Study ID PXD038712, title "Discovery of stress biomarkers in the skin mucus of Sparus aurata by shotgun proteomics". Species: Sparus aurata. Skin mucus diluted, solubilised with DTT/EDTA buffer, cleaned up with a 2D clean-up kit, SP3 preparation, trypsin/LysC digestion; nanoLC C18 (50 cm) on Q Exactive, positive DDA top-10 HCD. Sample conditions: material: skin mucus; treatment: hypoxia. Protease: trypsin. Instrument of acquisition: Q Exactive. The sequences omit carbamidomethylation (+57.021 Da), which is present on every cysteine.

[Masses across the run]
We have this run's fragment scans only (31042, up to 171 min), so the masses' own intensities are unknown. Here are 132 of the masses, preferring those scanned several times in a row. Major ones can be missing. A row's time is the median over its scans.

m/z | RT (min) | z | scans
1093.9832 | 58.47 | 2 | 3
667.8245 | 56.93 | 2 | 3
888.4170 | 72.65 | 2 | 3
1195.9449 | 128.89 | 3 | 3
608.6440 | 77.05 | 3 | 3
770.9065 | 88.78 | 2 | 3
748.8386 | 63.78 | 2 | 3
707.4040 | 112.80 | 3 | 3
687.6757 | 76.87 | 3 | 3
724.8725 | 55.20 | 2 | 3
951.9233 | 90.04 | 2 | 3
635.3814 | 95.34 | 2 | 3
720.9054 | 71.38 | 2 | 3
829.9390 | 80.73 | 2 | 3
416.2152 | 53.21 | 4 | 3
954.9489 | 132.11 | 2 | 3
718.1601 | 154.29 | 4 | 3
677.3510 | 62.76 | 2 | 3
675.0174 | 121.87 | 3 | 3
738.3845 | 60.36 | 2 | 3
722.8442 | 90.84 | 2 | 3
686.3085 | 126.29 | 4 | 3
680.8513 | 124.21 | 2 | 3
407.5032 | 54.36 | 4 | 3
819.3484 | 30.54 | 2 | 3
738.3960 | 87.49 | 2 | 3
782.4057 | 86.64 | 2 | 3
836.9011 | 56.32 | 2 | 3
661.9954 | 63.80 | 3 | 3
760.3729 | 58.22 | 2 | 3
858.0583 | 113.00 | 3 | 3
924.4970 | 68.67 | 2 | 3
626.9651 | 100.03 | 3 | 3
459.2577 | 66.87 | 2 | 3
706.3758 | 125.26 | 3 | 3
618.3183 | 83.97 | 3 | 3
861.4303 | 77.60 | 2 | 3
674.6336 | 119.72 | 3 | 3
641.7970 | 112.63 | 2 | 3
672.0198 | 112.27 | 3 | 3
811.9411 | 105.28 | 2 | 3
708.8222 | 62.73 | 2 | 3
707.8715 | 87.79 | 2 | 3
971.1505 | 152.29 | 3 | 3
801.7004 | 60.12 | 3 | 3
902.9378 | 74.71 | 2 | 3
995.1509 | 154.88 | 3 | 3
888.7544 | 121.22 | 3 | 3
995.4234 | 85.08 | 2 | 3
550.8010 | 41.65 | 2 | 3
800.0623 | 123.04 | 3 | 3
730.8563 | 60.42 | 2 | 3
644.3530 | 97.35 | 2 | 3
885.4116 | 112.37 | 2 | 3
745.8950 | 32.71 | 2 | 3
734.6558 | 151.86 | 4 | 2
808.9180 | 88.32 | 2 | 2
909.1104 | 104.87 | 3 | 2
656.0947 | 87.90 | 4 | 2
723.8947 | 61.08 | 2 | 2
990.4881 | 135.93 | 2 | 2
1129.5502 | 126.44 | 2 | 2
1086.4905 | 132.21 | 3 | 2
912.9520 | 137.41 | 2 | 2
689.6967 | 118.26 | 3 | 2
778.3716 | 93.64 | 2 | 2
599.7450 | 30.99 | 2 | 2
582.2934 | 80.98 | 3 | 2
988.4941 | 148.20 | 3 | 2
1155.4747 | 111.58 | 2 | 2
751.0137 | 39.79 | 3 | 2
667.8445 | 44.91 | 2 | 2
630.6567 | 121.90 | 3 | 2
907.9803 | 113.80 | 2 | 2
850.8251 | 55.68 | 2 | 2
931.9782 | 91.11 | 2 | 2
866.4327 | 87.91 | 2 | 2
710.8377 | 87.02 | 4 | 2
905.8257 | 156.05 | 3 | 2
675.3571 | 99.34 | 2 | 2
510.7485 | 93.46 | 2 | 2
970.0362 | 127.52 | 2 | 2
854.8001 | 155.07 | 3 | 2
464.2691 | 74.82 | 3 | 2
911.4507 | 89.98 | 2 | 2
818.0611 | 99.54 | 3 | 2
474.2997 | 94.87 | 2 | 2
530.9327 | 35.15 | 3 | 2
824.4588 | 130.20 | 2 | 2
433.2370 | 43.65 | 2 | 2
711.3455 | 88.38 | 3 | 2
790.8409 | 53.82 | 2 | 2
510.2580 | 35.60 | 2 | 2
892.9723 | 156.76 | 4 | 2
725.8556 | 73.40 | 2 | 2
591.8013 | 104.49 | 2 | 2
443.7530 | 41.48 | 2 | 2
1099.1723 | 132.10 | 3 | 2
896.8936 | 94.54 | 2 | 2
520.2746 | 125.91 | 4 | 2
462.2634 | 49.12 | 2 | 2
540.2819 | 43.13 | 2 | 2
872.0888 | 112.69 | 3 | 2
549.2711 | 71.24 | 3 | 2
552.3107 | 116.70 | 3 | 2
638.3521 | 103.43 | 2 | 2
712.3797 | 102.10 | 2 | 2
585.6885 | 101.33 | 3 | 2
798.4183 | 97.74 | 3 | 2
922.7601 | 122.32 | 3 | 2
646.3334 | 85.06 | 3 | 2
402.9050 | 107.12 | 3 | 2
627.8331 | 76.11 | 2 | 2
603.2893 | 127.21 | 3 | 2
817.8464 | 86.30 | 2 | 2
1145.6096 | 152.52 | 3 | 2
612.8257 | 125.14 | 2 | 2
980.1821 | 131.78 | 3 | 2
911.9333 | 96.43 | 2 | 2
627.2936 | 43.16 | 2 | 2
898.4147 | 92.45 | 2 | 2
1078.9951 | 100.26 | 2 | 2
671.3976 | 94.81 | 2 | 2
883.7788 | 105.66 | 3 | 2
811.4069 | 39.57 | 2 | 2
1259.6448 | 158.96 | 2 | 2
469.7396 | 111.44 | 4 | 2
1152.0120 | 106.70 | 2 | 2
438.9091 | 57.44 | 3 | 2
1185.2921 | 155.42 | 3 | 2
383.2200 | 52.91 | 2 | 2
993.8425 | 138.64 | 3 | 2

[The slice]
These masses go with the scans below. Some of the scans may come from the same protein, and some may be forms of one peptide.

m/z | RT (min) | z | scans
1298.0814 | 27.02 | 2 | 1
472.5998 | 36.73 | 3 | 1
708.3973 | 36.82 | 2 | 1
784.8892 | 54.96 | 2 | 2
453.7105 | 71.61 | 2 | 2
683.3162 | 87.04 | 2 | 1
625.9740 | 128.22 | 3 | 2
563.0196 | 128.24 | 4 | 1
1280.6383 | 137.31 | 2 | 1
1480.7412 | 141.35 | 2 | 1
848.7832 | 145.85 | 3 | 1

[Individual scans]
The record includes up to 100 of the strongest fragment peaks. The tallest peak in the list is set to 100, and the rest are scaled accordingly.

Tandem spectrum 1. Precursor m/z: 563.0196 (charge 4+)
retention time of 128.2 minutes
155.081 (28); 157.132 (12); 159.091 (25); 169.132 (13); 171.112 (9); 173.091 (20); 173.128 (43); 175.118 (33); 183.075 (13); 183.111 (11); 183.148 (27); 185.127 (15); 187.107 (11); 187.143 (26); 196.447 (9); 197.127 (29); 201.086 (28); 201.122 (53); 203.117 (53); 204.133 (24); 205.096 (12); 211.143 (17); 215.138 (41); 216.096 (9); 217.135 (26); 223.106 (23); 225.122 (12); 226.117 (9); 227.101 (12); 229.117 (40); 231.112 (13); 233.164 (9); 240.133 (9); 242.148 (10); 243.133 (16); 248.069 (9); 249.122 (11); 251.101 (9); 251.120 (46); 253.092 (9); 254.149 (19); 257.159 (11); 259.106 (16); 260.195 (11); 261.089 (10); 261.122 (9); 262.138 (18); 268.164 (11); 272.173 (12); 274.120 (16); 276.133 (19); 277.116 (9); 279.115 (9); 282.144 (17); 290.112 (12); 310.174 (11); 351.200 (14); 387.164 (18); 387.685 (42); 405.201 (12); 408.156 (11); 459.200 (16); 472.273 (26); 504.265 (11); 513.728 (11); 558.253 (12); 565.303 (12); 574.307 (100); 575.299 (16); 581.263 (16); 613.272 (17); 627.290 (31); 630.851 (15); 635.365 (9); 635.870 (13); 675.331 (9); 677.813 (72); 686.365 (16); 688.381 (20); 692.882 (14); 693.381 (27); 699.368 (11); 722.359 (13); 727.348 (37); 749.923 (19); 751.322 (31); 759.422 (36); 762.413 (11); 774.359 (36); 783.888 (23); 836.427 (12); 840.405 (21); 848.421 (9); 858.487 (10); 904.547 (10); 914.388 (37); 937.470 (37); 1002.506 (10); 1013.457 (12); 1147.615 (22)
Candidate: FMEFQLVTGGLHDPERGCR
Confidence in the match: secure
Not ruled out: none close
Labelled peaks: 175.118 [y1], 251.120 [a2], 279.115 [b2], 387.685 [y6++], 408.156 [b3], 513.728 [y8++], 627.290 [y11++], 677.813 [y12++], 727.348 [y13++], 774.359 [y6], 783.888 [y14++]
Another precursor seems to contribute: ELEFGVVYSCLEDK, 3+, precursor 563.27. Ions: 243.133 [b2], 262.138 [y2], 504.265 [y4], 675.331 [b6], 751.322 [y6], 914.388 [y7], 1013.457 [y8]

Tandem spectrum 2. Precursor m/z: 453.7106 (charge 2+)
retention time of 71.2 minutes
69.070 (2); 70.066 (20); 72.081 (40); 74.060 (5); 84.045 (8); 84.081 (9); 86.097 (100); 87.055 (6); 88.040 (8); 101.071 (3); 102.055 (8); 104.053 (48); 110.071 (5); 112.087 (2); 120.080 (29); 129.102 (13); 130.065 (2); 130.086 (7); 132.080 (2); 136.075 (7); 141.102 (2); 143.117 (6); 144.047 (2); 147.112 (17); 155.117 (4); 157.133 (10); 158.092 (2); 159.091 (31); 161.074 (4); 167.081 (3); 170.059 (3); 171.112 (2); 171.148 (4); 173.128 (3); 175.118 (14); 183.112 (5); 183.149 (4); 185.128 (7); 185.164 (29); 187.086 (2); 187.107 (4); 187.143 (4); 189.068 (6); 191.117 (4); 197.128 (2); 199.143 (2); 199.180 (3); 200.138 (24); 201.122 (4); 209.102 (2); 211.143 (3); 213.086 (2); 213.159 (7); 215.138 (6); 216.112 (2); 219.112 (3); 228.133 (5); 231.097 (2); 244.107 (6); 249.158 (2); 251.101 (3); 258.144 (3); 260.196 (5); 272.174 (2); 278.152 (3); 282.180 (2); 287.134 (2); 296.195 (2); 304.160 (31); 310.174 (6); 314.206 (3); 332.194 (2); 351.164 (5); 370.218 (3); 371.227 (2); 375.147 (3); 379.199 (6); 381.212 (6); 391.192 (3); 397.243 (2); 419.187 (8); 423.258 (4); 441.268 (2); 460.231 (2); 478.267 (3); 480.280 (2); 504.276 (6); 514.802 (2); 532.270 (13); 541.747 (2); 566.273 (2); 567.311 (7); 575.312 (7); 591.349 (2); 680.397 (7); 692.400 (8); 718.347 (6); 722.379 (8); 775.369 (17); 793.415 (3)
Candidate: MGWLDER
Confidence in the match: secure
Not ruled out: none close
Labelled peaks: 84.045 [E-H2O immonium], 86.097 [L/I immonium], 88.040 [D immonium], 102.055 [E immonium], 104.053 [M immonium], 112.087 [R-NH3 immonium], 158.092 [y1-NH3], 159.091 [W immonium], 161.074 [a2], 175.118 [y1], 189.068 [b2], 287.134 [y2-NH3], 304.160 [y2], 351.164 [y5-NH3++], 375.147 [b3], 419.187 [y3], 532.270 [y4], 718.347 [y5], 775.369 [y6]

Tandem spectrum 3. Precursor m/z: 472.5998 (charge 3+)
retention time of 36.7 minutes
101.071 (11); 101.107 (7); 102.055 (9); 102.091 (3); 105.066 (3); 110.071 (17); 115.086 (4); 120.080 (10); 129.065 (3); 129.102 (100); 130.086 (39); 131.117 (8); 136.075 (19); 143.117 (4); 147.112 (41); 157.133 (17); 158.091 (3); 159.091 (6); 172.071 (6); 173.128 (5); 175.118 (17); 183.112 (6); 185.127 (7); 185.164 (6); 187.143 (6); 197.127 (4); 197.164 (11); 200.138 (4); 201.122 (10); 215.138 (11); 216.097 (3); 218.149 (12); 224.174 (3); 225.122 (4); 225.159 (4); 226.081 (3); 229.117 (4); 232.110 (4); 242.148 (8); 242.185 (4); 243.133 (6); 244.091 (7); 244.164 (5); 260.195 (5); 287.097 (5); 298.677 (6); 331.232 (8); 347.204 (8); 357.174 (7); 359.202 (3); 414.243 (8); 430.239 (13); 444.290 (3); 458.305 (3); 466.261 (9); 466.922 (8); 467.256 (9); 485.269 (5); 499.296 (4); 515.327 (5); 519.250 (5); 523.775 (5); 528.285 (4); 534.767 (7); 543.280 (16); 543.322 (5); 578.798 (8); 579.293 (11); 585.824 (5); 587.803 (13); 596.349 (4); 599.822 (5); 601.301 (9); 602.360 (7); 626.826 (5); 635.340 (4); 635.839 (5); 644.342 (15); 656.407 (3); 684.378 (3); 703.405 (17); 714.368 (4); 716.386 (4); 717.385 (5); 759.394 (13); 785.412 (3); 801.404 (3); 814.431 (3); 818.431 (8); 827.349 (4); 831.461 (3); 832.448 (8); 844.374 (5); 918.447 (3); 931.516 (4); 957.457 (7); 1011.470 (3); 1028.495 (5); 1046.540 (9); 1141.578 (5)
Candidate: KLQDLTDRDLAK
Confidence in the match: secure
Not ruled out: none close
Labelled peaks: 101.071 [Q immonium], 101.107 [a1], 129.102 [y1-H2O], 130.086 [y1-NH3], 147.112 [y1], 200.138 [y2-H2O], 201.122 [y2-NH3], 218.149 [y2], 224.174 [b2-H2O], 225.159 [b2-NH3], 242.185 [b2], 331.232 [y3], 357.174 [int(LQD)], 466.261 [y8++], 466.922 [p-NH3+++], 467.256 [b4-H2O], 485.269 [b4], 523.775 [y9++], 534.767 [b9-NH3++], 543.280 [b9++], 578.798 [y10-H2O++], 579.293 [y10-NH3++], 587.803 [y10++], 599.822 [b10++], 602.360 [y5], 626.826 [b11-NH3++], 635.340 [b11++], 635.839 [b11++ M+1], 644.342 [y11++], 717.385 [y6], 801.404 [y7-NH3], 814.431 [b7], 818.431 [y7], 931.516 [y8], 1046.540 [y9]

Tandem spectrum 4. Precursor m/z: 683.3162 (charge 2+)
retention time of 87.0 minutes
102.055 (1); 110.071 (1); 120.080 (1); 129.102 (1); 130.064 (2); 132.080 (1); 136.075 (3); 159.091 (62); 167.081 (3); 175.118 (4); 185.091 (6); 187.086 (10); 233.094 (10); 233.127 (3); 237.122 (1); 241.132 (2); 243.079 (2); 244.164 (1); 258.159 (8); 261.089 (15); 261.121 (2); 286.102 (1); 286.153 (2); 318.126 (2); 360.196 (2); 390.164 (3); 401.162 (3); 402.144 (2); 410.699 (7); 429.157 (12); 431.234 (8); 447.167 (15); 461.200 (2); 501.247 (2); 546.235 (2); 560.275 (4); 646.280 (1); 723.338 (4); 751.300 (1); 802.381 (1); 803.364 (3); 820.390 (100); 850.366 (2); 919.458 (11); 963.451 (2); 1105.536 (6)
Candidate: EMWVPYEAGQR
Confidence in the match: secure
Not ruled out: none close
Labelled peaks: 102.055 [a1], 136.075 [Y immonium], 159.091 [W immonium], 175.118 [y1], 233.094 [a2], 233.127 [int(PY-CO)], 243.079 [b2-H2O], 261.089 [b2], 261.121 [int(PY)], 286.153 [y2-NH3], 318.126 [int(MW)], 360.196 [y3], 390.164 [int(PYE)], 410.699 [y7++], 429.157 [b3-H2O], 431.234 [y4], 447.167 [b3], 461.200 [int(PYEA)], 546.235 [b4], 560.275 [y5], 646.280 [int(PYEAGQ)], 723.338 [y6], 802.381 [y7-H2O], 803.364 [y7-NH3], 820.390 [y7], 919.458 [y8], 1105.536 [y9]

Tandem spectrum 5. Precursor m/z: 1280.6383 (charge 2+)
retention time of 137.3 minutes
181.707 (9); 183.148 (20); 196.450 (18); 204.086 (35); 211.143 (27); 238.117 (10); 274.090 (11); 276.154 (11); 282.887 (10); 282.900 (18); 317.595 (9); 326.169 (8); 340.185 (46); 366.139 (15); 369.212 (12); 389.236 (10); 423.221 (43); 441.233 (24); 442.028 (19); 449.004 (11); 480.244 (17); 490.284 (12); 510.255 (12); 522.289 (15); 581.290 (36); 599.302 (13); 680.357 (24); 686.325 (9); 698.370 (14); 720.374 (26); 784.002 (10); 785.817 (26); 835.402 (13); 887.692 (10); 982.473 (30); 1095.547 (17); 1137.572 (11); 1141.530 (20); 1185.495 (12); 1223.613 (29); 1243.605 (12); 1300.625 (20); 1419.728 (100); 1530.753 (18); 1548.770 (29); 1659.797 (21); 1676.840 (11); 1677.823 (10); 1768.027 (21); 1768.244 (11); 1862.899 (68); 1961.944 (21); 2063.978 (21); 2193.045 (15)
Candidate: ASPIETVGEQEPVGAIFDTETLEK
Confidence in the match: secure
Not ruled out: none close
Labelled peaks: 183.148 [int(PI-CO)], 211.143 [int(PI)], 238.117 [b3-H2O], 276.154 [y2], 326.169 [int(EPV)], 340.185 [int(PIE)], 369.212 [b4], 389.236 [y3], 441.233 [int(PIET)], 480.244 [b5-H2O], 490.284 [y4], 581.290 [b6-H2O], 599.302 [b6], 680.357 [b7-H2O], 698.370 [b7], 720.374 [y6], 835.402 [y7], 982.473 [y8], 1095.547 [y9], 1141.530 [b11], 1223.613 [y11], 1419.728 [y13], 1530.753 [y14-H2O], 1548.770 [y14], 1659.797 [y15-NH3], 1676.840 [y15], 1862.899 [y17], 1961.944 [y18]

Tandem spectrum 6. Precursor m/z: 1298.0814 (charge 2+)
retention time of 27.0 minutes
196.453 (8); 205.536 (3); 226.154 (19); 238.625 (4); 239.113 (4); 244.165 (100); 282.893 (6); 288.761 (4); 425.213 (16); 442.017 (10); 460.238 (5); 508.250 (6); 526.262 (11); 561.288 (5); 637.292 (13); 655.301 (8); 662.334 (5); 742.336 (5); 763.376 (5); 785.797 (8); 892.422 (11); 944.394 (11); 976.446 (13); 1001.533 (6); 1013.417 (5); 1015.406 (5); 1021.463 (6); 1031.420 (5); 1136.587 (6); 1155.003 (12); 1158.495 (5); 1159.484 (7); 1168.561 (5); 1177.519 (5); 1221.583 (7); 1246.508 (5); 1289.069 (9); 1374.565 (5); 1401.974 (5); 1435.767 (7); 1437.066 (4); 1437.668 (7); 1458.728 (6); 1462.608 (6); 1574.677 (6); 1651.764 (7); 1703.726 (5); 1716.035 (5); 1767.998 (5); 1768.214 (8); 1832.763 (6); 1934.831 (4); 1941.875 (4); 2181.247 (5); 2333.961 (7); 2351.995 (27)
Candidate: STVHTESSDSQSQSIEETTTTDPK
Confidence in the match: secure
Not ruled out: none close
Labelled peaks: 226.154 [y2-H2O], 239.113 [int(HT)], 244.165 [y2], 425.213 [b4], 460.238 [y4], 508.250 [b5-H2O], 526.262 [b5], 561.288 [y5], 637.292 [b6-H2O], 655.301 [b6], 662.334 [y6], 742.336 [b7], 763.376 [y7], 892.422 [y8], 944.394 [b9], 1013.417 [b10-H2O], 1021.463 [y9], 1031.420 [b10], 1159.484 [b11], 1221.583 [y11], 1246.508 [b12], 1289.069 [p-H2O++], 1374.565 [b13], 1574.677 [b15], 1651.764 [y15], 1703.726 [b16], 1832.763 [b17], 2333.961 [b22-H2O], 2351.995 [b22]

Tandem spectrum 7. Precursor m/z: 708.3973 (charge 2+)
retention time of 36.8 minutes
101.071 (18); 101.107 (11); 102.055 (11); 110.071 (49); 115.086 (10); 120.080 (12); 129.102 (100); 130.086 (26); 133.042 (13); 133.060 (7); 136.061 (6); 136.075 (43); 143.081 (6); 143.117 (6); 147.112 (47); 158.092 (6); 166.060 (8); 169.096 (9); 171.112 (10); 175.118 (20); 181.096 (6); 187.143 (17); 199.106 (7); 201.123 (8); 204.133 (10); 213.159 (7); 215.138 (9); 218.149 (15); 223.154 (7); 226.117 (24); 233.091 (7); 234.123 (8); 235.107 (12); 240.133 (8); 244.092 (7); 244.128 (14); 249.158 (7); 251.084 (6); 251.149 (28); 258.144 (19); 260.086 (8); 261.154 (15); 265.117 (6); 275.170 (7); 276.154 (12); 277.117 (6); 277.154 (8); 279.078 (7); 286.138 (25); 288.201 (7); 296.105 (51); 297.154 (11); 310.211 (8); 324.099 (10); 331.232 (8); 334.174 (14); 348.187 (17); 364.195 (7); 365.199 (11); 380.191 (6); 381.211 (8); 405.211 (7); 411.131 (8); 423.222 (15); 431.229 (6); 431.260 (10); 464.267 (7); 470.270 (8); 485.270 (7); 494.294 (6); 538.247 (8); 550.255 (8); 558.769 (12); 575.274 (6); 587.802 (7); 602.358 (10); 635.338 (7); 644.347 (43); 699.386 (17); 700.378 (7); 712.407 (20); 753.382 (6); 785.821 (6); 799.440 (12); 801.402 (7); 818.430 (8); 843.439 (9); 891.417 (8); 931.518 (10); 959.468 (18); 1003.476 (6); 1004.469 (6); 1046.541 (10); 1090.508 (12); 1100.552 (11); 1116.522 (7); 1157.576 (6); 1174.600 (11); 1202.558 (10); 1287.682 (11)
The same neutral mass as scan 3, at another charge and at about the same time. Shared peaks include that scan's y2, y3, y5, y7, y8, y9, y10++ and y11++.
Candidate: KLQDLTDRDLAK
Confidence in the match: secure
Not ruled out: none close
Labelled peaks: 101.071 [Q immonium], 101.107 [a1], 129.102 [y1-H2O], 130.086 [y1-NH3], 147.112 [y1], 201.123 [y2-NH3], 218.149 [y2], 331.232 [y3], 485.270 [b4], 587.802 [y10++], 602.358 [y5], 635.338 [b11++], 644.347 [y11++], 699.386 [p-H2O++], 801.402 [y7-NH3], 818.430 [y7], 931.518 [y8], 1046.541 [y9], 1157.576 [y10-NH3], 1174.600 [y10], 1287.682 [y11]
Another precursor seems to contribute: CYSCGGFGHIQK, 2+, precursor 707.30. Ions: 275.170 [y2], 324.099 [b2], 411.131 [b3], 843.439 [y8], 1003.476 [y9], 1090.508 [y10]

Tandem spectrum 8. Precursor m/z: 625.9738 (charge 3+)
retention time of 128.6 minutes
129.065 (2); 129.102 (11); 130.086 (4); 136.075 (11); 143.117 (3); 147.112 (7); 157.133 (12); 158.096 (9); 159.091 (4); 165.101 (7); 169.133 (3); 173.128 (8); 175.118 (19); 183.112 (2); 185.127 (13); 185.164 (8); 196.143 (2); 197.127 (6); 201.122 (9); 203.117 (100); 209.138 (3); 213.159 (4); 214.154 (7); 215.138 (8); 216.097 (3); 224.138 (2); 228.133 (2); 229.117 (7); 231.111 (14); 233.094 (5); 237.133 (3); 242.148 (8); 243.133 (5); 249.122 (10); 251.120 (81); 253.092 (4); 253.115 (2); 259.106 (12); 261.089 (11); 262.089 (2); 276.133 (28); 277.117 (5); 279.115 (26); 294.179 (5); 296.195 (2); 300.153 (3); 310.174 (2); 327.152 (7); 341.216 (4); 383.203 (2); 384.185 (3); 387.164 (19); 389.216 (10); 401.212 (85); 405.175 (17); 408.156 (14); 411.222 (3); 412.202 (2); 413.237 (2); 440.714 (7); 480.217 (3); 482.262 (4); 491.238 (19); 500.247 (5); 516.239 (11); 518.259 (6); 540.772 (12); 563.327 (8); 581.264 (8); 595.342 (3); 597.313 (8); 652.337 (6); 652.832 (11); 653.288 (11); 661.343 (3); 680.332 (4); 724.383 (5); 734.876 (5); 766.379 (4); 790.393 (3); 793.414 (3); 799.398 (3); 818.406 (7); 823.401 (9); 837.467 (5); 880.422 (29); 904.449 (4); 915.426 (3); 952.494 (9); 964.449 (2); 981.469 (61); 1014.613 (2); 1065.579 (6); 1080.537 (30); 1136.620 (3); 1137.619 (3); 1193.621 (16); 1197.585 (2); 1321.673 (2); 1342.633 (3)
Compared with scan 1, the neutral mass is about 373.15 Da lighter. The peaks in common include scan 1's b2, b3 and y1. Shifted by that mass, divided by the ion's charge: that scan's y6 to 401.212 (y3 here), y8++ to 327.152 (y5++ here), y11++ to 440.714 (y8++ here), y12++ to 491.238 (y9++ here), y13++ to 540.772 (y10++ here).
Candidate: FMEFQLVTGGLHDPER
Confidence in the match: secure
Not ruled out: none close
Labelled peaks: 173.128 [int(VT-CO)], 175.118 [y1], 183.112 [int(VT-H2O)], 185.164 [int(LV-CO)], 201.122 [int(VT)], 213.159 [int(LV)], 214.154 [int(QL-CO)], 216.097 [int(TGG)], 228.133 [int(GGL)], 233.094 [int(ME-CO)], 242.148 [int(QL)], 249.122 [int(EF-CO)], 251.120 [a2], 253.092 [int(HD)], 259.106 [int(EF-H2O)], 261.089 [int(ME)], 276.133 [int(FQ)], 277.117 [int(EF)], 279.115 [b2], 327.152 [y5++], 341.216 [int(QLV)], 383.203 [y3-H2O], 384.185 [y3-NH3], 387.164 [int(EFQ-H2O)], 389.216 [int(FQL)], 401.212 [y3], 405.175 [int(EFQ)], 408.156 [b3], 412.202 [y7++], 440.714 [y8++], 491.238 [y9++], 516.239 [y4], 518.259 [int(EFQL)], 540.772 [y10++], 597.313 [y11++], 652.337 [y12-H2O++], 652.832 [y12-NH3++], 661.343 [y12++], 734.876 [y13++], 766.379 [y6], 790.393 [y14-H2O++], 799.398 [y14++], 823.401 [y7], 880.422 [y8], 964.449 [y9-NH3], 981.469 [y9], 1080.537 [y10], 1193.621 [y11], 1321.673 [y12]

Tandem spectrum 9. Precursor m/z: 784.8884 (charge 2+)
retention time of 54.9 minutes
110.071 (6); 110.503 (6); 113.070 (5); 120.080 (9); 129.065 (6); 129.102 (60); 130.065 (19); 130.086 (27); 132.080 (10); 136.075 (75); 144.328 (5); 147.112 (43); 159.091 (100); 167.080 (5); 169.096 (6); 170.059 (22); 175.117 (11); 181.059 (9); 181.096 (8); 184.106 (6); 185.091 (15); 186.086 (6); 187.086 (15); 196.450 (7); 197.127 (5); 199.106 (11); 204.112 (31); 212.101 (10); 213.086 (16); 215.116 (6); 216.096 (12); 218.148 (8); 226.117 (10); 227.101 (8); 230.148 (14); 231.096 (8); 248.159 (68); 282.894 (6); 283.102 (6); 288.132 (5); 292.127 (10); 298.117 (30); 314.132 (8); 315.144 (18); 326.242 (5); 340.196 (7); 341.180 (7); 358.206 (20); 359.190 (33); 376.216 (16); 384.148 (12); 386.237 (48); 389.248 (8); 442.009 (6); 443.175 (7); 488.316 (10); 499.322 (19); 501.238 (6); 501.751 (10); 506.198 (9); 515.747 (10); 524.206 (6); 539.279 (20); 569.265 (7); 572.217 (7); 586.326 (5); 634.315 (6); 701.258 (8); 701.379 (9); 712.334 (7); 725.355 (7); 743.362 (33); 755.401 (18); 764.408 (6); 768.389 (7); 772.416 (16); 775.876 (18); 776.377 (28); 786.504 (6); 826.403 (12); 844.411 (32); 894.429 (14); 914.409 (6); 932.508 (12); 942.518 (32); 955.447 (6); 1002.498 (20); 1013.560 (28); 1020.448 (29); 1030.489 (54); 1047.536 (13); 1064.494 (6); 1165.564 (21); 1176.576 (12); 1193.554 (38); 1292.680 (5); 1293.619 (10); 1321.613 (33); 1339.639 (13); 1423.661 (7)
Candidate: SQRELETWYQTK
Confidence in the match: secure
Not ruled out: none close
Labelled peaks: 129.102 [y1-H2O], 130.086 [y1-NH3], 136.075 [Y immonium], 147.112 [y1], 159.091 [W immonium], 213.086 [int(ET-H2O)], 216.096 [b2], 230.148 [y2-H2O], 231.096 [int(ET)], 248.159 [y2], 288.132 [int(TW)], 292.127 [int(YQ)], 358.206 [y3-H2O], 359.190 [y3-NH3], 376.216 [y3], 501.238 [b4], 515.747 [b8++], 539.279 [y4], 725.355 [y5], 743.362 [b6], 775.876 [p-H2O++], 776.377 [p-NH3++], 826.403 [y6], 844.411 [b7], 955.447 [y7], 1002.498 [a8], 1030.489 [b8], 1165.564 [a9], 1193.554 [b9], 1293.619 [a10], 1321.613 [b10]
Another precursor seems to contribute: WQPDTEEEYEDSSGNVVNKK, 3+, precursor 785.35. Ions: 315.144 [b2], 389.248 [y3], 488.316 [y4], 932.508 [y9], 1047.536 [y10], 1176.576 [y11], 1339.639 [y12]

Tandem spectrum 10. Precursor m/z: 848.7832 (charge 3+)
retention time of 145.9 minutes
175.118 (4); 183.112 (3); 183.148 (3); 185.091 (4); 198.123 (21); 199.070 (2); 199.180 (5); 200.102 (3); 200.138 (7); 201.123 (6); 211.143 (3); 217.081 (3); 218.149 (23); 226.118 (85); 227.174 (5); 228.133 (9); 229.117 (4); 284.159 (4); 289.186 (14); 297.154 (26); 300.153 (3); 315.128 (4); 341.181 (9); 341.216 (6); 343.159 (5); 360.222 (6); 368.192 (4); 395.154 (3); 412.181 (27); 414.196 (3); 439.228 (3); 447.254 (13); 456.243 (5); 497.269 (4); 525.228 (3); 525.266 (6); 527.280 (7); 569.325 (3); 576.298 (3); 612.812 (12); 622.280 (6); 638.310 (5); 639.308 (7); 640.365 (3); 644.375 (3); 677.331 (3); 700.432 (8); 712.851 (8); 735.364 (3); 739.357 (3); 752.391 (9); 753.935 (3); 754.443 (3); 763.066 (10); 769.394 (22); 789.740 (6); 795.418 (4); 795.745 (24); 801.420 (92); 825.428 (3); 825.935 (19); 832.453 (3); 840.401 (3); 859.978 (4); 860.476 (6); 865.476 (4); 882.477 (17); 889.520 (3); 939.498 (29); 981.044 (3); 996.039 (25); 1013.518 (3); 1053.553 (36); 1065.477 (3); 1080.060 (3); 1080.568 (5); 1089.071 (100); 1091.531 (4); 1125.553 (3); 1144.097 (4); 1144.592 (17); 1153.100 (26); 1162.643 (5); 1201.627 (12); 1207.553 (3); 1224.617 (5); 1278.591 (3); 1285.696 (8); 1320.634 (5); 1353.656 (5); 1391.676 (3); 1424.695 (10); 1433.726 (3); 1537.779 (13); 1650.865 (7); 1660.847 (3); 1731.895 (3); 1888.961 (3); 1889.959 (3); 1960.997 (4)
Candidate: AAPQADLNLILAEVRETYESAAAK
Confidence in the match: secure
Not ruled out: none close
Labelled peaks: 198.123 [int(PQ-CO)], 199.070 [int(ES-H2O)], 199.180 [int(LI-CO)], 200.102 [int(QA)], 200.138 [y2-H2O], 201.123 [y2-NH3], 217.081 [int(ES)], 218.149 [y2], 226.118 [int(PQ)], 227.174 [int(LI)], 228.133 [int(LN)], 229.117 [int(DL)], 289.186 [y3], 297.154 [int(APQ)], 300.153 [int(ADL)], 315.128 [int(QAD)], 341.216 [int(LNL)], 343.159 [int(DLN)], 360.222 [y4], 368.192 [b4], 412.181 [int(PQAD)], 414.196 [int(ADLN)], 439.228 [b5], 447.254 [y5], 456.243 [int(DLNL)], 525.266 [int(PQADL)], 576.298 [y6], 612.812 [y11++], 639.308 [int(PQADLN)], 677.331 [y12++], 712.851 [y13++], 739.357 [y7], 769.394 [y14++], 801.420 [y22+++], 825.935 [y15++], 840.401 [y8], 882.477 [y16++], 939.498 [y17++], 996.039 [y18++], 1053.553 [y19++], 1080.060 [y20-H2O++], 1080.568 [y20-H2O++ M+1], 1089.071 [y20++], 1125.553 [y10], 1144.097 [y21-H2O++], 1144.592 [y21-NH3++], 1153.100 [y21++], 1201.627 [y22++], 1224.617 [y11], 1353.656 [y12], 1424.695 [y13], 1537.779 [y14], 1650.865 [y15]

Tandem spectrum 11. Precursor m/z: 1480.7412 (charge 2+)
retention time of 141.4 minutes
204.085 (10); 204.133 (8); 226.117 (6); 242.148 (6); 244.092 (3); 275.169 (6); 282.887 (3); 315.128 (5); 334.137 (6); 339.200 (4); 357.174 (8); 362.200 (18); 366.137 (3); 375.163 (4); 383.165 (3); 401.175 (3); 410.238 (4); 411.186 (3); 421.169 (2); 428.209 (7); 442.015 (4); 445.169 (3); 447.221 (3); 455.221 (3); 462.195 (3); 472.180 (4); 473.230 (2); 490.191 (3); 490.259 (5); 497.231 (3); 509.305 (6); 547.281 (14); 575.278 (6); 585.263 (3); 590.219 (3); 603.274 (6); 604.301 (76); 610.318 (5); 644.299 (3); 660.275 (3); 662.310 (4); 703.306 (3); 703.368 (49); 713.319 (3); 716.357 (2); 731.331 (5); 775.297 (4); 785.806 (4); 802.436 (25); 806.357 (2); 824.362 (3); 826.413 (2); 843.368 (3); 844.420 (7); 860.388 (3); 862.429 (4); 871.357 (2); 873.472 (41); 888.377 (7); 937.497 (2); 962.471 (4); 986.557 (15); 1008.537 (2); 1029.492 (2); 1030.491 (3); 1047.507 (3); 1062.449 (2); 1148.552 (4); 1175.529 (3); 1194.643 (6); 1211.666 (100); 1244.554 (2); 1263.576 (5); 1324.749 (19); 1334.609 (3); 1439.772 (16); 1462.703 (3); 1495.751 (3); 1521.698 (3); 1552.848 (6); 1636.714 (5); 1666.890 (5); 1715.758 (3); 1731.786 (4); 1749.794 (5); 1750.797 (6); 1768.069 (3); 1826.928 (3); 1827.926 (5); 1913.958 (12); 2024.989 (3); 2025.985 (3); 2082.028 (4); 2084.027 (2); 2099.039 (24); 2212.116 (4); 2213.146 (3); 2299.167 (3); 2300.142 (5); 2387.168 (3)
Candidate: LQDAFSSIGQSCNLDLPQIAVVGGQSAGK
Confidence in the match: secure
Not ruled out: none close
Labelled peaks: 204.133 [y2], 226.117 [int(PQ)], 242.148 [b2], 244.092 [int(QD)], 275.169 [y3], 315.128 [int(QDA)], 334.137 [int(DAF)], 339.200 [int(LPQ)], 357.174 [b3], 362.200 [y4], 410.238 [int(PQIA)], 411.186 [b4-NH3], 421.169 [int(DAFS)], 428.209 [b4], 462.195 [int(QDAF)], 473.230 [y5-NH3], 490.259 [y5], 509.305 [int(PQIAV)], 547.281 [y6], 575.278 [b5], 604.301 [y7], 644.299 [b6-H2O], 662.310 [b6], 703.368 [y8], 731.331 [b7-H2O], 802.436 [y9], 844.420 [b8-H2O], 862.429 [b8], 873.472 [y10], 986.557 [y11], 1029.492 [b10-H2O], 1030.491 [b10-H2O M+1], 1047.507 [b10], 1194.643 [y13-NH3], 1211.666 [y13], 1324.749 [y14], 1439.772 [y15], 1521.698 [b14], 1552.848 [y16], 1636.714 [b15], 1666.890 [y17], 1731.786 [b16-H2O], 1749.794 [b16], 1750.797 [b16 M+1], 1826.928 [y18], 1827.926 [y18 M+1], 1913.958 [y19], 2024.989 [y20-NH3], 2025.985 [y20-NH3 M+1], 2082.028 [y21-NH3], 2099.039 [y21], 2212.116 [y22], 2299.167 [y23]

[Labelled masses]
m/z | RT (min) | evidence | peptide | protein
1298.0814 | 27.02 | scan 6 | STVHTESSDSQSQSIEETTTTDPK | HYOU1
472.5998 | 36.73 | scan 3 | KLQDLTDRDLAK | HYOU1
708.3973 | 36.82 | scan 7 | KLQDLTDRDLAK | HYOU1
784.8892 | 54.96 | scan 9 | SQRELETWYQTK | Keratin, type I cytoskeletal 13-like (A0A671WE89) (or a close relative)
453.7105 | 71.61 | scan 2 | MGWLDER | Desmoplakin b (A0A671W225)
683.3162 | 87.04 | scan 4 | EMWVPYEAGQR | Desmoplakin b (A0A671W225)
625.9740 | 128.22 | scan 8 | FMEFQLVTGGLHDPER | Desmoplakin b (A0A671W225)
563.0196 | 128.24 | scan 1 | FMEFQLVTGGLHDPERGCR | Desmoplakin b (A0A671W225)
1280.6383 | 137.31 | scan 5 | ASPIETVGEQEPVGAIFDTETLEK | Desmoplakin b (A0A671W225)
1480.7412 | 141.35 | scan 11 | LQDAFSSIGQSCNLDLPQIAVVGGQSAGK | DNM2
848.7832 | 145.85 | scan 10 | AAPQADLNLILAEVRETYESAAAK | Keratin, type I cytoskeletal 13-like (A0A671WE89) (or a close relative)

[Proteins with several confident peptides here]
- Scans 1, 2, 4, 5 and 8: 5 peptides of Desmoplakin b (LOC115591463, A0A671W225). These scans cover residues 4411-4434, 4519-4548 and 4557-4563 of its 4676 residues.
- Scans 3, 6 and 7: 2 peptides of Hypoxia up-regulated protein 1 (HYOU1, A0A671VD86). These scans cover residues 706-717 and 953-976 of its 989 residues.
- Scans 9 and 10: 2 peptides of Keratin, type I cytoskeletal 13-like (LOC115576003, A0A671WE89). These scans cover residues 260-295 of its 409 residues.